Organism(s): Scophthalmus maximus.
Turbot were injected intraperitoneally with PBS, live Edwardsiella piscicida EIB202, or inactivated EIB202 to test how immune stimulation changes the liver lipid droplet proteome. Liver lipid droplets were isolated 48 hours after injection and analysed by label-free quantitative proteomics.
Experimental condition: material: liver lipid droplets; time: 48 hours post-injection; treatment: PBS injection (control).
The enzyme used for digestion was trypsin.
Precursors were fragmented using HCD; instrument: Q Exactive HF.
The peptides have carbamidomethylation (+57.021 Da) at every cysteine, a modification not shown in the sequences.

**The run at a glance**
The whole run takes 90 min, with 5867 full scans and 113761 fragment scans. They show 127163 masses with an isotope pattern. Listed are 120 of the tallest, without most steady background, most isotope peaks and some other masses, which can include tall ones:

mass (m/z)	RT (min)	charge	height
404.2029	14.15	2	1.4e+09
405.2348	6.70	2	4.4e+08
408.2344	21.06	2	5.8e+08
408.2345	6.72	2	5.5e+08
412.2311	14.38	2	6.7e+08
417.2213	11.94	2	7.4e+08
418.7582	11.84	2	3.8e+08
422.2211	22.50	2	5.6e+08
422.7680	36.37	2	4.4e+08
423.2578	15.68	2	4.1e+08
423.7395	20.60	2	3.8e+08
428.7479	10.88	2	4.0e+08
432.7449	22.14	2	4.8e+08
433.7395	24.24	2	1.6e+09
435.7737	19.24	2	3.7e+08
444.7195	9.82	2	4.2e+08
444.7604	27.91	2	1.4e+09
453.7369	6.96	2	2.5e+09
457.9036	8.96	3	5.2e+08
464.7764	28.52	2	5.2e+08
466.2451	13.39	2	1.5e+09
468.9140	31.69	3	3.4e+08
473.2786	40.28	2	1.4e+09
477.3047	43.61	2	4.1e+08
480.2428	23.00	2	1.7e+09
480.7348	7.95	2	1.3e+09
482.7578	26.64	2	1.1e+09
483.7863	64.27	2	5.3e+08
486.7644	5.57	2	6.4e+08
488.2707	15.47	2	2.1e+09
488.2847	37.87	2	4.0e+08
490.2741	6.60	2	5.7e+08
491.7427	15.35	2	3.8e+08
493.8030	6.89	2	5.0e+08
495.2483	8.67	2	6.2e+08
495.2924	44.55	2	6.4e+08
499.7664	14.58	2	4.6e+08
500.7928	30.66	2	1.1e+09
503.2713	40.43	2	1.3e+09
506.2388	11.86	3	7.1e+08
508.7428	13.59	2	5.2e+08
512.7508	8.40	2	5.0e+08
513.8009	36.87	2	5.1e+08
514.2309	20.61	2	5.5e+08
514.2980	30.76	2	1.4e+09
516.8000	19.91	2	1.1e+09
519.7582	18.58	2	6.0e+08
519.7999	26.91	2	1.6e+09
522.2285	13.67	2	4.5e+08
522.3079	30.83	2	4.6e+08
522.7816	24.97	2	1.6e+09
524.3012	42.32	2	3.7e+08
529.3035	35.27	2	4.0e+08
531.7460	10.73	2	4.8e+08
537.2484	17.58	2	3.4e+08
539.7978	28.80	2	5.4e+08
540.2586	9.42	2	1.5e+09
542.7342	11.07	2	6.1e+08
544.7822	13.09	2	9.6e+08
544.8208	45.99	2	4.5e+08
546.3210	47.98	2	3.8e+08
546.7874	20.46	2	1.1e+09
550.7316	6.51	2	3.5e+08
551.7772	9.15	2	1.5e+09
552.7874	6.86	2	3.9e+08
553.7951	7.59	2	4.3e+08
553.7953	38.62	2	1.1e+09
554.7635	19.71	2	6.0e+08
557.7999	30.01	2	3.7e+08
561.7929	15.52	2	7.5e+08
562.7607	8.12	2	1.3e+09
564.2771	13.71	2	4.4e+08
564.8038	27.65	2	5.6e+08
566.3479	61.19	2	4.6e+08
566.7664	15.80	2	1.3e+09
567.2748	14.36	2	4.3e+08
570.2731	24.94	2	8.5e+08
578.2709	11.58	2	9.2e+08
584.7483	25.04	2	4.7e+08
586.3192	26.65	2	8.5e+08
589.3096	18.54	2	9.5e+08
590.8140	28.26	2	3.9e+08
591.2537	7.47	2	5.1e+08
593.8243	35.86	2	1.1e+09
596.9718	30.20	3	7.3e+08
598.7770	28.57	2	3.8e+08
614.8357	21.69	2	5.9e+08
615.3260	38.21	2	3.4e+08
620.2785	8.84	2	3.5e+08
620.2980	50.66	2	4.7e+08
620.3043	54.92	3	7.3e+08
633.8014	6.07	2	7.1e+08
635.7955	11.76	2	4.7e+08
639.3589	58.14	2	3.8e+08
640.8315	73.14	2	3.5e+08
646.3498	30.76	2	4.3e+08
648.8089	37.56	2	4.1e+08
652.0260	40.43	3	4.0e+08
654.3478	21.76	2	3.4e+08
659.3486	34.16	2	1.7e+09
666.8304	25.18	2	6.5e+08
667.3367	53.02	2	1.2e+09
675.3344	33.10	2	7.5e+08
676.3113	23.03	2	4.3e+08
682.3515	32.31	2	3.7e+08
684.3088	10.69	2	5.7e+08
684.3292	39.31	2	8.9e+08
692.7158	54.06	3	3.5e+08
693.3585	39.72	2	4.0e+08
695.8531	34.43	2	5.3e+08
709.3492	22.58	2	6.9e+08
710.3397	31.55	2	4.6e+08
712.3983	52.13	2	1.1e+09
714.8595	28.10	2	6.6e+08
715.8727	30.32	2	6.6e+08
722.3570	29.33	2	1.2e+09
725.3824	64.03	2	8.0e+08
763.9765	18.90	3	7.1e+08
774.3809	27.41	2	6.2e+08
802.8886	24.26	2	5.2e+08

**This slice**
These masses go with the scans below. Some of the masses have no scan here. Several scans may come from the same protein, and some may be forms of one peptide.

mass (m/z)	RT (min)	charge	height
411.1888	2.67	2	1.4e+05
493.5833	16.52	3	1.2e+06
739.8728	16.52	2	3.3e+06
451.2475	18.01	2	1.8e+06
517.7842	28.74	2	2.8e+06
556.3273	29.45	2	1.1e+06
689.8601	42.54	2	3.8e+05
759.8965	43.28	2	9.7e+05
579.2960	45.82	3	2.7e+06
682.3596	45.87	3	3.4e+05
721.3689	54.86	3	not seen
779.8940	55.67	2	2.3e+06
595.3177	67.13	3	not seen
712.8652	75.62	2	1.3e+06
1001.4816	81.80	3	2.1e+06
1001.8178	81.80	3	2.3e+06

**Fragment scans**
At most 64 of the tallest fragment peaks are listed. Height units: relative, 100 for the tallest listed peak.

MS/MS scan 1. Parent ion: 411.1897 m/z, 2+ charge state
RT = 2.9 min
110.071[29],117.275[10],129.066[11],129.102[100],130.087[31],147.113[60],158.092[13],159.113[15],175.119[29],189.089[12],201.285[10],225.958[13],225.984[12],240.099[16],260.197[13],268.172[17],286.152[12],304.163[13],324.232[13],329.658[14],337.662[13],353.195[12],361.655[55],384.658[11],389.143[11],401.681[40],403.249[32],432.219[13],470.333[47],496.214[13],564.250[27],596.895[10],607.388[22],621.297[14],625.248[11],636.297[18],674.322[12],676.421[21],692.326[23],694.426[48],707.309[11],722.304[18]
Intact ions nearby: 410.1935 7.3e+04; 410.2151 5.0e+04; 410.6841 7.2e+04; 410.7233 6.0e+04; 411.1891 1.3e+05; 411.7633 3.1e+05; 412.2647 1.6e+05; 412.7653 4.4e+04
Potential peptides: not identified

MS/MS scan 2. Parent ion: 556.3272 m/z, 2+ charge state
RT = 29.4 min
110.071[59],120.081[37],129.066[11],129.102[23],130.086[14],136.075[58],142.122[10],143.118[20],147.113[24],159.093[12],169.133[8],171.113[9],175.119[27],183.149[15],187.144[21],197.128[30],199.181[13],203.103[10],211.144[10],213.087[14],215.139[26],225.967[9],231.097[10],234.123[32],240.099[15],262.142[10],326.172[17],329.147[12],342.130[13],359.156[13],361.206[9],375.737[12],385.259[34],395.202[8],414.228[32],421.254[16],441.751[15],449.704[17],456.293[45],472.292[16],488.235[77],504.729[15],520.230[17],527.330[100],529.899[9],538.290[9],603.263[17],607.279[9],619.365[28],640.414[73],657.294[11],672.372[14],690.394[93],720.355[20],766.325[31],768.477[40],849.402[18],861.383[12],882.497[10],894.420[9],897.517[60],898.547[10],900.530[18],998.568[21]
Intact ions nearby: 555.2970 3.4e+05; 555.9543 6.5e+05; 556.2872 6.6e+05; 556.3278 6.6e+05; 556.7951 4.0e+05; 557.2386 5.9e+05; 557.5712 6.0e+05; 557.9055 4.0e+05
Potential peptides:
1. LTEQLAAPLR (high, 99%)
Annotated peaks:
- 175.119: y(1)
- 385.259: y(3)
- 456.293: y(4)
- 527.330: y(5)
- 640.414: y(6)
- 768.477: y(7)
- 897.517: y(8)
- 998.568: y(9)
- 215.139: b(2)
- 197.128: b(2)-H2O
- 326.172: b(3)-H2O
- 187.144: a(2)
- 359.156: int(TEQ)

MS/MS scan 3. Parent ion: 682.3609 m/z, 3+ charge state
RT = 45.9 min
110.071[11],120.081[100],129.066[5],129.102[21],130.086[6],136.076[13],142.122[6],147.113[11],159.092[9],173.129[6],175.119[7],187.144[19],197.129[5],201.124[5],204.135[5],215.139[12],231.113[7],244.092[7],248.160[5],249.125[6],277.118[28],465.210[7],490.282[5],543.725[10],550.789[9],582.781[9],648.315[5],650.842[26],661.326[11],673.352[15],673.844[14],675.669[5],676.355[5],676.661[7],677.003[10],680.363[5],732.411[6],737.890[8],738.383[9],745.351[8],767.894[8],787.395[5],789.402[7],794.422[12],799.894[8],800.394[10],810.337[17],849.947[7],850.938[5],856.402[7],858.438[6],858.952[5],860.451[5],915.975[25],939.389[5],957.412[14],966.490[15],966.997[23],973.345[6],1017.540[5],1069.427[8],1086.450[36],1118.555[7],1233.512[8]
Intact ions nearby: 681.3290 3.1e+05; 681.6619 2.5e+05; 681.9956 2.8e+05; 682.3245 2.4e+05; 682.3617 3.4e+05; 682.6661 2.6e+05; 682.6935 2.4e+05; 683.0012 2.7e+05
Potential peptides:
1. LTDQLDLKEEQLEELTK (high, 99%)
Annotated peaks:
- 147.113: y(1)
- 248.160: y(2)
- 490.282: y(4)
- 732.411: y(6)
- 1118.555: y(9)
- 680.363: y(11)^2+
- 737.890: y(12)^2+
- 794.422: y(13)^2+
- 915.975: y(15)^2+
- 966.490: y(16)^2+
- 215.139: b(2)
- 129.102: y(1)-H2O
- 130.086: y(1)-NH3
- 849.947: y(14)-NH3^2+
- 197.129: b(2)-H2O
- 648.315: b(11)-H2O^2+
- 187.144: a(2)
- 676.355: p-H2O^3+
- 966.997: y(16)^2+ 13C

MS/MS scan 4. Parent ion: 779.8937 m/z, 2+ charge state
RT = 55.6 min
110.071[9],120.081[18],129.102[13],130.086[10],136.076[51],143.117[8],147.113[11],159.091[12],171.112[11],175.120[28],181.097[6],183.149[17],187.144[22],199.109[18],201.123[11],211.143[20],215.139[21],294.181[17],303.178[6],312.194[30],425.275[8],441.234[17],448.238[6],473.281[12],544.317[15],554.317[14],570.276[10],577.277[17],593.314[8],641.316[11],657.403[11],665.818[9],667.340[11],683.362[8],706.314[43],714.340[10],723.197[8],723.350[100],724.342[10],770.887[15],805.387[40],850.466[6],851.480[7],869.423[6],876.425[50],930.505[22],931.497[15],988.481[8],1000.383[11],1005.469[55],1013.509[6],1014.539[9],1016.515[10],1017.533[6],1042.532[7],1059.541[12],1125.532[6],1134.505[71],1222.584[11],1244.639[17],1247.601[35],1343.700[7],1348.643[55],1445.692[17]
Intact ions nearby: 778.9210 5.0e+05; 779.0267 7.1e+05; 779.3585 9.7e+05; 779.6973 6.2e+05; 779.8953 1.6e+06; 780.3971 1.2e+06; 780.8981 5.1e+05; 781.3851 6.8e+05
Potential peptides:
1. IPTLEEAVEECIR (high, 99%)
Annotated peaks:
- 175.120: y(1)
- 448.238: y(3)
- 577.277: y(4)
- 706.314: y(5)
- 805.387: y(6)
- 876.425: y(7)
- 1005.469: y(8)
- 1134.505: y(9)
- 1247.601: y(10)
- 1348.643: y(11)
- 1445.692: y(12)
- 723.350: y(12)^2+
- 211.143: b(2)
- 312.194: b(3)
- 425.275: b(4)
- 554.317: b(5)
- 683.362: b(6)
- 665.818: y(11)-H2O^2+
- 714.340: y(12)-H2O^2+
- 294.181: b(3)-H2O
- 183.149: a(2)
- 770.887: p-H2O^2+
- 143.117: int(AV-CO)
- 171.112: int(AV)
- 181.097: int(PT-H2O)
- 187.144: int(TL-CO)
- 199.109: int(PT)
- 215.139: int(TL)
- 441.234: int(PTLE)
- 570.276: int(PTLEE)
- 641.316: int(PTLEEA)
Looks chimeric with: M(ox)DM(ox)FQTVDLYEGTDLAAVQR, charge 3, m/z 779.03; its peaks: y(2) 303.178, y(4) 473.281, y(5) 544.317, y(6) 657.403, y(9) 930.505, b(8) 1000.383, y(10) 1059.541

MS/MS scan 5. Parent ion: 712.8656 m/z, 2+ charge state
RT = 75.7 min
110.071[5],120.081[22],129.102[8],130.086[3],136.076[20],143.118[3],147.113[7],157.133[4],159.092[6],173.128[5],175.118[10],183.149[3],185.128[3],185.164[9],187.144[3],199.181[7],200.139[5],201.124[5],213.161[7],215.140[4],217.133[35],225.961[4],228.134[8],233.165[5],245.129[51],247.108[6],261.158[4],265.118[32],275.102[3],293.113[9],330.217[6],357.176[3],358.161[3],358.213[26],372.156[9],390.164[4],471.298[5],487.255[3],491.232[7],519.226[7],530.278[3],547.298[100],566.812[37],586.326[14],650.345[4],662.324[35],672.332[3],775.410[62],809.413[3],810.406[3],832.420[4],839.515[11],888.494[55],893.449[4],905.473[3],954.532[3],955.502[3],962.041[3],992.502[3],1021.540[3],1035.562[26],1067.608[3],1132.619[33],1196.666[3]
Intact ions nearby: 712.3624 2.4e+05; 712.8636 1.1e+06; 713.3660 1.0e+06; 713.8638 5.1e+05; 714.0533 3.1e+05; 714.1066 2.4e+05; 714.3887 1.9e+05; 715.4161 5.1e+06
Potential peptides:
1. EYPFILDPFQR (high, 99%)
Annotated peaks:
- 175.118: y(1)
- 547.298: y(4)
- 662.324: y(5)
- 775.410: y(6)
- 888.494: y(7)
- 1035.562: y(8)
- 1132.619: y(9)
- 566.812: y(9)^2+
- 293.113: b(2)
- 390.164: b(3)
- 275.102: b(2)-H2O
- 372.156: b(3)-H2O
- 519.226: b(4)-H2O
- 265.118: a(2)
- 217.133: int(PF-CO)
- 233.165: int(FI-CO)
- 245.129: int(PF)
- 261.158: int(FI)
- 358.213: int(PFI)
- 471.298: int(PFIL)
- 586.326: int(PFILD)
- 120.081: immonium F
- 136.076: immonium Y

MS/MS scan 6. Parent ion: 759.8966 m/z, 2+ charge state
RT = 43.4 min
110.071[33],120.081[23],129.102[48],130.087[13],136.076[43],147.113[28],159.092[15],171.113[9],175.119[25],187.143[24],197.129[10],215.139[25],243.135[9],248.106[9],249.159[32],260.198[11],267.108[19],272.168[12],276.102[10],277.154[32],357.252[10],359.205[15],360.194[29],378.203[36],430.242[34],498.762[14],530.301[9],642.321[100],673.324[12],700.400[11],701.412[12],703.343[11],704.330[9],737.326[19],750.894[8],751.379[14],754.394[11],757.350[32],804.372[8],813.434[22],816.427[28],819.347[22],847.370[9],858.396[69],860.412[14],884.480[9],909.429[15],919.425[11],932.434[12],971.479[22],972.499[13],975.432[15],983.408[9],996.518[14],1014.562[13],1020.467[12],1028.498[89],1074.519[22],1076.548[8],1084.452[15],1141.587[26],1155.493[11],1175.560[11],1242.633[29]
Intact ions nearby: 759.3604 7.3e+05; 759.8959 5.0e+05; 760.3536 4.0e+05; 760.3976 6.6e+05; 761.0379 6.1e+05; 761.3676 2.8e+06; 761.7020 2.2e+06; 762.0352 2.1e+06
Potential peptides:
1. LYTLGLTDPDAPSR (high, 99%)
Annotated peaks:
- 175.119: y(1)
- 359.205: y(3)
- 430.242: y(4)
- 642.321: y(6)
- 757.350: y(7)
- 858.396: y(8)
- 971.479: y(9)
- 1028.498: y(10)
- 1141.587: y(11)
- 1242.633: y(12)
- 277.154: b(2)
- 378.203: b(3)
- 360.194: b(3)-H2O
- 530.301: b(5)-H2O
- 249.159: a(2)
- 750.894: p-H2O^2+
- 751.379: p-NH3^2+
- 171.113: int(LG)
- 187.143: int(TL-CO)
- 197.129: int(TL-H2O)
- 215.139: int(TL)
- 136.076: immonium Y

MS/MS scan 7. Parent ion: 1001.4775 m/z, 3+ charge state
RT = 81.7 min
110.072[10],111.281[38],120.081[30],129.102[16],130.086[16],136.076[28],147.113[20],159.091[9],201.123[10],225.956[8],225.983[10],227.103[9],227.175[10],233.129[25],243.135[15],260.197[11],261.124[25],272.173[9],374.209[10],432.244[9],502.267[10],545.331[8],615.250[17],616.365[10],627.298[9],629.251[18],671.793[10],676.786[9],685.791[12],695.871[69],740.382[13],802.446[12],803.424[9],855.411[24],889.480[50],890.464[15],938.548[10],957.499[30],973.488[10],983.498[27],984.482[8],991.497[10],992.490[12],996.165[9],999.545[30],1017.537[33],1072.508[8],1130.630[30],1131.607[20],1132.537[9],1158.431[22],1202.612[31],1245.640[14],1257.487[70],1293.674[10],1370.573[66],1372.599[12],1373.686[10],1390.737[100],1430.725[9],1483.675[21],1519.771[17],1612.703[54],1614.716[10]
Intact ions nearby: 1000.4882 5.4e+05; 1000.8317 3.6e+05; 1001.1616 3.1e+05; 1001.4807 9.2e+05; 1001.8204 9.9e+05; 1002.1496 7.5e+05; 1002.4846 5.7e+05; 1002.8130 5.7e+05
Potential peptides:
1. SSLSDDGHEDDVLLEPYLQSWDQLLK (high, 98%)
Annotated peaks:
- 147.113: y(1)
- 260.197: y(2)
- 616.365: y(5)
- 802.446: y(6)
- 889.480: y(7)
- 1017.537: y(8)
- 1130.630: y(9)
- 1293.674: y(10)
- 1390.737: y(11)
- 695.871: y(11)^2+
- 1519.771: y(12)
- 1158.431: b(11)
- 1257.487: b(12)
- 629.251: b(12)^2+
- 1370.573: b(13)
- 685.791: b(13)^2+
- 1483.675: b(14)
- 1612.703: b(15)
- 129.102: y(1)-H2O
- 130.086: y(1)-NH3
- 676.786: b(13)-H2O^2+
- 201.123: int(SL)
- 227.103: int(EP)
- 227.175: int(LL)
- 233.129: int(PY-CO)
- 243.135: int(LE)
- 261.124: int(PY)
- 374.209: int(PYL)
- 502.267: int(PYLQ)
- 110.072: immonium H
- 136.076: immonium Y
- 159.091: immonium W

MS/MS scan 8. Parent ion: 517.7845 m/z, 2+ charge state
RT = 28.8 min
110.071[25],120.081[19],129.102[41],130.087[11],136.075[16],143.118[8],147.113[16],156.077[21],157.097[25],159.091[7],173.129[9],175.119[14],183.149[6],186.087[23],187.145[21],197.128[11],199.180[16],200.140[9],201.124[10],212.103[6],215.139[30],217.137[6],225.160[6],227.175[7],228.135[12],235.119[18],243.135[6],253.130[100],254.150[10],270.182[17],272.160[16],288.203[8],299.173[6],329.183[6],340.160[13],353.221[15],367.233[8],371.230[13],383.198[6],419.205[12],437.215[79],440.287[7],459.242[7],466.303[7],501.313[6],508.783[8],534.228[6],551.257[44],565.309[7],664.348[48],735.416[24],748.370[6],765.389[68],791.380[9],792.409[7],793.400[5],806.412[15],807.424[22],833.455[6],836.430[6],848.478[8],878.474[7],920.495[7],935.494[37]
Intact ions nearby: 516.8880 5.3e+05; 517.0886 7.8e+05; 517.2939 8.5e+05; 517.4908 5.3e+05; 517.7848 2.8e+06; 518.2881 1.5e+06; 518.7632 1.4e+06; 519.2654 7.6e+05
Potential peptides:
1. VVATGFDGLR (high, 99%)
Annotated peaks:
- 175.119: y(1)
- 288.203: y(2)
- 664.348: y(6)
- 765.389: y(7)
- 383.198: y(7)^2+
- 836.430: y(8)
- 935.494: y(9)
- 270.182: b(3)
- 371.230: b(4)
- 748.370: y(7)-NH3
- 459.242: y(9)-H2O^2+
- 353.221: b(4)-H2O
- 508.783: p-H2O^2+
- 254.150: int(VAT-H2O)
- 272.160: int(VAT)
- 329.183: int(VATG)
- 120.081: immonium F

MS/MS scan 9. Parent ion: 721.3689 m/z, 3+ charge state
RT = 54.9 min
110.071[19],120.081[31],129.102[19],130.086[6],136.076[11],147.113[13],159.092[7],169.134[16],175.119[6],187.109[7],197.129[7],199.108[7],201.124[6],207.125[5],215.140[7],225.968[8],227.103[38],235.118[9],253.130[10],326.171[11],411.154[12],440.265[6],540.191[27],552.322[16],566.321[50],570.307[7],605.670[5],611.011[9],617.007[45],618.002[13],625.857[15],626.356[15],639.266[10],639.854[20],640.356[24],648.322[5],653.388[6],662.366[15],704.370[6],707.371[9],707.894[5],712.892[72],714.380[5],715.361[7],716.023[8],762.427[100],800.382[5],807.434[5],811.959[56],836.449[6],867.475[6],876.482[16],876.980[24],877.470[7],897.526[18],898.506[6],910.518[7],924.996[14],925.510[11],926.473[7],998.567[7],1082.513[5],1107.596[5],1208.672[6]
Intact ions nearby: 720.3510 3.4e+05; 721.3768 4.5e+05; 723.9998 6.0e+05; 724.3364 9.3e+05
Potential peptides:
1. (pyro)-QSDPEVVTALTHRPWSLSR (fairly high, 90%)
Annotated peaks:
- 175.119: y(1)
- 570.307: y(9)^2+
- 662.366: y(11)^2+
- 712.892: y(12)^2+
- 762.427: y(13)^2+
- 811.959: y(14)^2+
- 876.482: y(15)^2+
- 924.996: y(16)^2+
- 617.007: y(16)^3+
- 411.154: b(4)
- 540.191: b(5)
- 639.266: b(6)
- 704.370: y(12)-NH3^2+
- 867.475: y(15)-H2O^2+
- 715.361: p-H2O^3+
- 326.171: int(PEV)
- 110.071: immonium H
- 159.092: immonium W
- 876.980: y(15)^2+ 13C

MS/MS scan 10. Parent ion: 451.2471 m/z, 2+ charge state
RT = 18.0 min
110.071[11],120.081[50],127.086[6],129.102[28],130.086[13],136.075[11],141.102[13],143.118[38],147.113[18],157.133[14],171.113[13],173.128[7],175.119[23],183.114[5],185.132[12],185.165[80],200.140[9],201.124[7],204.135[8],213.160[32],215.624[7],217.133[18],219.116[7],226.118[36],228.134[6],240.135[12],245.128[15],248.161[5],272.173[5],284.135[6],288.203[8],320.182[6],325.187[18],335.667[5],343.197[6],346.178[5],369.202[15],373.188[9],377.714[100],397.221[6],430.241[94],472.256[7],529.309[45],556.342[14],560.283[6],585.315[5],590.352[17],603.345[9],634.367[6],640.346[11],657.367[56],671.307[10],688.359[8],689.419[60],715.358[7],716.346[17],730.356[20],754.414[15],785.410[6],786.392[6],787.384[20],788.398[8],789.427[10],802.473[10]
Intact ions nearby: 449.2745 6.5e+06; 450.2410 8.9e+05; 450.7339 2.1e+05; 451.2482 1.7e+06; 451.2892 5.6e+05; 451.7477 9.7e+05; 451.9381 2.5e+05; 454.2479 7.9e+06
Potential peptides:
1. FPQVPASR (high, 99%)
Annotated peaks:
- 175.119: y(1)
- 430.241: y(4)
- 215.624: y(4)^2+
- 529.309: y(5)
- 657.367: y(6)
- 754.414: y(7)
- 377.714: y(7)^2+
- 245.128: b(2)
- 373.188: b(3)
- 472.256: b(4)
- 640.346: b(6)
- 320.182: y(6)-H2O^2+
- 369.202: y(7)-NH3^2+
- 217.133: a(2)
- 200.140: int(QV-CO)
- 226.118: int(PQ)
- 228.134: int(QV)
- 325.187: int(PQV)
- 120.081: immonium F

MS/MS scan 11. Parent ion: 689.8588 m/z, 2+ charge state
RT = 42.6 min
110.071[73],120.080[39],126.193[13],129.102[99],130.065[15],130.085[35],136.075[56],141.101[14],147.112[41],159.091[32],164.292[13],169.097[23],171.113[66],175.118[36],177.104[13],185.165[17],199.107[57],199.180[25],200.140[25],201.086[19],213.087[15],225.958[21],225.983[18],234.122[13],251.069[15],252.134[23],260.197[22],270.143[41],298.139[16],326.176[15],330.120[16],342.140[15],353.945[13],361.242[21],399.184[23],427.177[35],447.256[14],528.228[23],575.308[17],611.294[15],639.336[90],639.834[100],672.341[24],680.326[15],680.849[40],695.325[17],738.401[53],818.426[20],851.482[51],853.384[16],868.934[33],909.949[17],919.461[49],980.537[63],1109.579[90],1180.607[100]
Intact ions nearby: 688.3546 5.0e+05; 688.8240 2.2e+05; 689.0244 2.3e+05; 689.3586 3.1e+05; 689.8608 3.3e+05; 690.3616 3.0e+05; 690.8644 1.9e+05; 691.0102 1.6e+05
Potential peptides:
1. TPAEEITFETLK (high, 99%)
Annotated peaks:
- 147.112: y(1)
- 260.197: y(2)
- 361.242: y(3)
- 738.401: y(6)
- 851.482: y(7)
- 980.537: y(8)
- 1109.579: y(9)
- 1180.607: y(10)
- 639.336: y(11)^2+
- 199.107: b(2)
- 270.143: b(3)
- 399.184: b(4)
- 528.228: b(5)
- 129.102: y(1)-H2O
- 130.085: y(1)-NH3
- 252.134: b(3)-H2O
- 171.113: a(2)
- 680.849: p-H2O^2+
- 141.101: int(PA-CO)
- 169.097: int(PA)
- 201.086: int(AE)
- 298.139: int(PAE)
- 120.080: immonium F
- 639.834: y(11)^2+ 13C

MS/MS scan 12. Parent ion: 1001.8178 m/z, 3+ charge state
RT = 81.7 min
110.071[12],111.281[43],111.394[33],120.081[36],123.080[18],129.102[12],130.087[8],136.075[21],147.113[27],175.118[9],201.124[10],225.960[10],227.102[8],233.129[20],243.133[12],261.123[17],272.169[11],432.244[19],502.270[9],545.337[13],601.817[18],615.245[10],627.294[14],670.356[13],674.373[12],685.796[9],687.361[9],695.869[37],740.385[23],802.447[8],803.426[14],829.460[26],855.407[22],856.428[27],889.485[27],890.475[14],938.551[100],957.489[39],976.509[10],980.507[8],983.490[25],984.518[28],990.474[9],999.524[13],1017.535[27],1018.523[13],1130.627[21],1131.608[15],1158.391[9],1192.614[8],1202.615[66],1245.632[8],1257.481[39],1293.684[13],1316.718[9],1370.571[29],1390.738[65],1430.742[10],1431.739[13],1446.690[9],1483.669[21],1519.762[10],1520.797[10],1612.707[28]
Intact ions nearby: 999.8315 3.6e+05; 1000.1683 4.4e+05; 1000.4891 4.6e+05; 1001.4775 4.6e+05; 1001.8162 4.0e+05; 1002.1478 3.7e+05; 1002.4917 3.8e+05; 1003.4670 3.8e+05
Potential peptides:
1. SSLSDDGHEDDVLLEPYLQSWDQLLK via the M+1 peak (fairly high, 90%)
Annotated peaks:
- 147.113: y(1)
- 802.447: y(6)
- 889.485: y(7)
- 1017.535: y(8)
- 1130.627: y(9)
- 1293.684: y(10)
- 1390.738: y(11)
- 695.869: y(11)^2+
- 1519.762: y(12)
- 980.507: y(16)^2+
- 1257.481: b(12)
- 1370.571: b(13)
- 685.796: b(13)^2+
- 1483.669: b(14)
- 1612.707: b(15)
- 129.102: y(1)-H2O
- 130.087: y(1)-NH3
- 999.524: y(8)-H2O
- 687.361: y(11)-NH3^2+
- 502.270: int(PYLQ)
- 110.071: immonium H
- 136.075: immonium Y

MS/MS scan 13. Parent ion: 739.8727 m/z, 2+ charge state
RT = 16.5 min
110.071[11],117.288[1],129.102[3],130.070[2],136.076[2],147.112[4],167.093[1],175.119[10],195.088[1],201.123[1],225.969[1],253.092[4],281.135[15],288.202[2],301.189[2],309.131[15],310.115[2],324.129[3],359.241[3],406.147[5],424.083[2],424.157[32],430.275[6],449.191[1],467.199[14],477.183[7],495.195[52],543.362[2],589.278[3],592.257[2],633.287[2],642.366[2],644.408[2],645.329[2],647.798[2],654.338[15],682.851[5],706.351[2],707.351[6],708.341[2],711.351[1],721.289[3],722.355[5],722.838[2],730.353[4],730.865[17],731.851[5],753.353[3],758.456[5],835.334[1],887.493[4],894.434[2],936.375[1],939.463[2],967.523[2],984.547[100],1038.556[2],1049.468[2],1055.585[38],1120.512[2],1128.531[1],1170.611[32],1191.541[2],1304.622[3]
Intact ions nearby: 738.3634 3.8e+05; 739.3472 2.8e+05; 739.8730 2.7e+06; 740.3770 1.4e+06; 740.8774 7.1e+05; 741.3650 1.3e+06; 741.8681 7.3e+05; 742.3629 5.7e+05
Potential peptides:
1. GGGHDAPENTIAAIR (high, 99%)
Annotated peaks:
- 175.119: y(1)
- 288.202: y(2)
- 359.241: y(3)
- 430.275: y(4)
- 543.362: y(5)
- 644.408: y(6)
- 758.456: y(7)
- 887.493: y(8)
- 984.547: y(9)
- 1055.585: y(10)
- 1170.611: y(11)
- 654.338: y(12)^2+
- 682.851: y(13)^2+
- 309.131: b(4)
- 424.157: b(5)
- 495.195: b(6)
- 721.289: b(8)
- 835.334: b(9)
- 936.375: b(10)
- 1049.468: b(11)
- 1120.512: b(12)
- 1191.541: b(13)
- 1304.622: b(14)
- 967.523: y(9)-NH3
- 1038.556: y(10)-NH3
- 645.329: y(12)-H2O^2+
- 406.147: b(5)-H2O
- 477.183: b(6)-H2O
- 281.135: a(4)
- 467.199: a(6)
- 730.865: p-H2O^2+
- 167.093: int(GH-CO)
- 195.088: int(GH)
- 253.092: int(HD)
- 310.115: int(GHD)
- 324.129: int(HDA)
- 110.071: immonium H

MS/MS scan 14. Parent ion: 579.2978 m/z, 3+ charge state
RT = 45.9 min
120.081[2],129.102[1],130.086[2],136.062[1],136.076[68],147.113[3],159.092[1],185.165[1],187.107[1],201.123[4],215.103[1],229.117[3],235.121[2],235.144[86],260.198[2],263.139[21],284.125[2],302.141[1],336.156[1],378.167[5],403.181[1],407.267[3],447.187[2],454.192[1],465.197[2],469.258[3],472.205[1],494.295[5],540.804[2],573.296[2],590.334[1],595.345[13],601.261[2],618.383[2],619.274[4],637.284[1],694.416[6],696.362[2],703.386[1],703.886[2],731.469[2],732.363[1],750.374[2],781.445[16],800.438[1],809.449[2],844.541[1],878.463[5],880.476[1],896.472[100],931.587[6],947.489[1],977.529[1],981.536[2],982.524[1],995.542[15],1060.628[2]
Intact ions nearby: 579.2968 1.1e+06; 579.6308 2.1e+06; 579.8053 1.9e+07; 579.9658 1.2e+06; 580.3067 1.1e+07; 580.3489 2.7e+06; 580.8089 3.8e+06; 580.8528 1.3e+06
Potential peptides:
1. QSDPEVVTALTHRPW (fairly high, 90%)
Annotated peaks:
- 696.362: y(5)
- 809.449: y(6)
- 880.476: y(7)
- 981.536: y(8)
- 540.804: y(9)^2+
- 590.334: y(10)^2+
- 703.386: y(12)^2+
- 469.258: y(12)^3+
- 573.296: p-H2O^3+
- 159.092: immonium W
- 703.886: y(12)^2+ 13C

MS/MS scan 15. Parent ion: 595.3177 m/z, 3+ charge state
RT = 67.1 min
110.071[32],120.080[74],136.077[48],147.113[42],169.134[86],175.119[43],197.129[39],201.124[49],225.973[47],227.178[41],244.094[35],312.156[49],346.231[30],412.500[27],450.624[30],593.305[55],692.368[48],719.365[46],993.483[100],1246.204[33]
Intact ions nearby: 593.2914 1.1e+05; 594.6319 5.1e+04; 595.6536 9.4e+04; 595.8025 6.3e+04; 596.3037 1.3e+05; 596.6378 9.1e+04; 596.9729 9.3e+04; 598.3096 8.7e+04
Potential peptides: not identified

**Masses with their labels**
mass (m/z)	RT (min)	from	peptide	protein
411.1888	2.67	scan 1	unassigned	-
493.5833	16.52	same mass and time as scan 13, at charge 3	GGGHDAPENTIAAIR	gde1
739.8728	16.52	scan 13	GGGHDAPENTIAAIR	gde1
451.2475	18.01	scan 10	FPQVPASR	gde1
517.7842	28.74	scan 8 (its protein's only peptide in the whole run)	VVATGFDGLR	prg4b (rests on one peptide)
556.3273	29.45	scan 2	LTEQLAAPLR	Exosome RNA helicase MTR4 (A0A6A4SGH9)
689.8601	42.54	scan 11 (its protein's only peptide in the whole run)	TPAEEITFETLK	Protein EFR3 homolog B (A0A8D3DLA2) (rests on one peptide)
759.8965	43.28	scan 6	LYTLGLTDPDAPSR	pebp1
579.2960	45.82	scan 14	QSDPEVVTALTHRPW	gde1
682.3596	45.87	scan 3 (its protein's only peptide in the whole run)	LTDQLDLKEEQLEELTK	TRIP11 (rests on one peptide)
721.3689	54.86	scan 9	(pyro)-QSDPEVVTALTHRPWSLSR	gde1
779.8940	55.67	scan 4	IPTLEEAVEECIR	gde1
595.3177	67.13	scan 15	unassigned	-
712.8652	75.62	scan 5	EYPFILDPFQR	Exosome RNA helicase MTR4 (A0A6A4SGH9)
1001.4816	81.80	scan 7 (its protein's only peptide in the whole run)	SSLSDDGHEDDVLLEPYLQSWDQLLK	gltpd2a (rests on one peptide)
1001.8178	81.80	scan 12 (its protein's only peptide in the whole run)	SSLSDDGHEDDVLLEPYLQSWDQLLK via the M+1 peak	gltpd2a (rests on one peptide)

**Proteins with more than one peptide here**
- Scans 2 and 5: 2 peptides of Exosome RNA helicase MTR4 (F2P81_016164, A0A6A4SGH9). These scans cover residues 123-133 and 917-926 of its 1083 residues.
- Scans 4, 9, 10, 13 and 14: 5 peptides of Glycerophosphodiester phosphodiesterase 1 (gde1, A0A8D2ZJ09). These scans cover residues 44-51, 75-89, 157-169 and 218-236 of its 334 residues.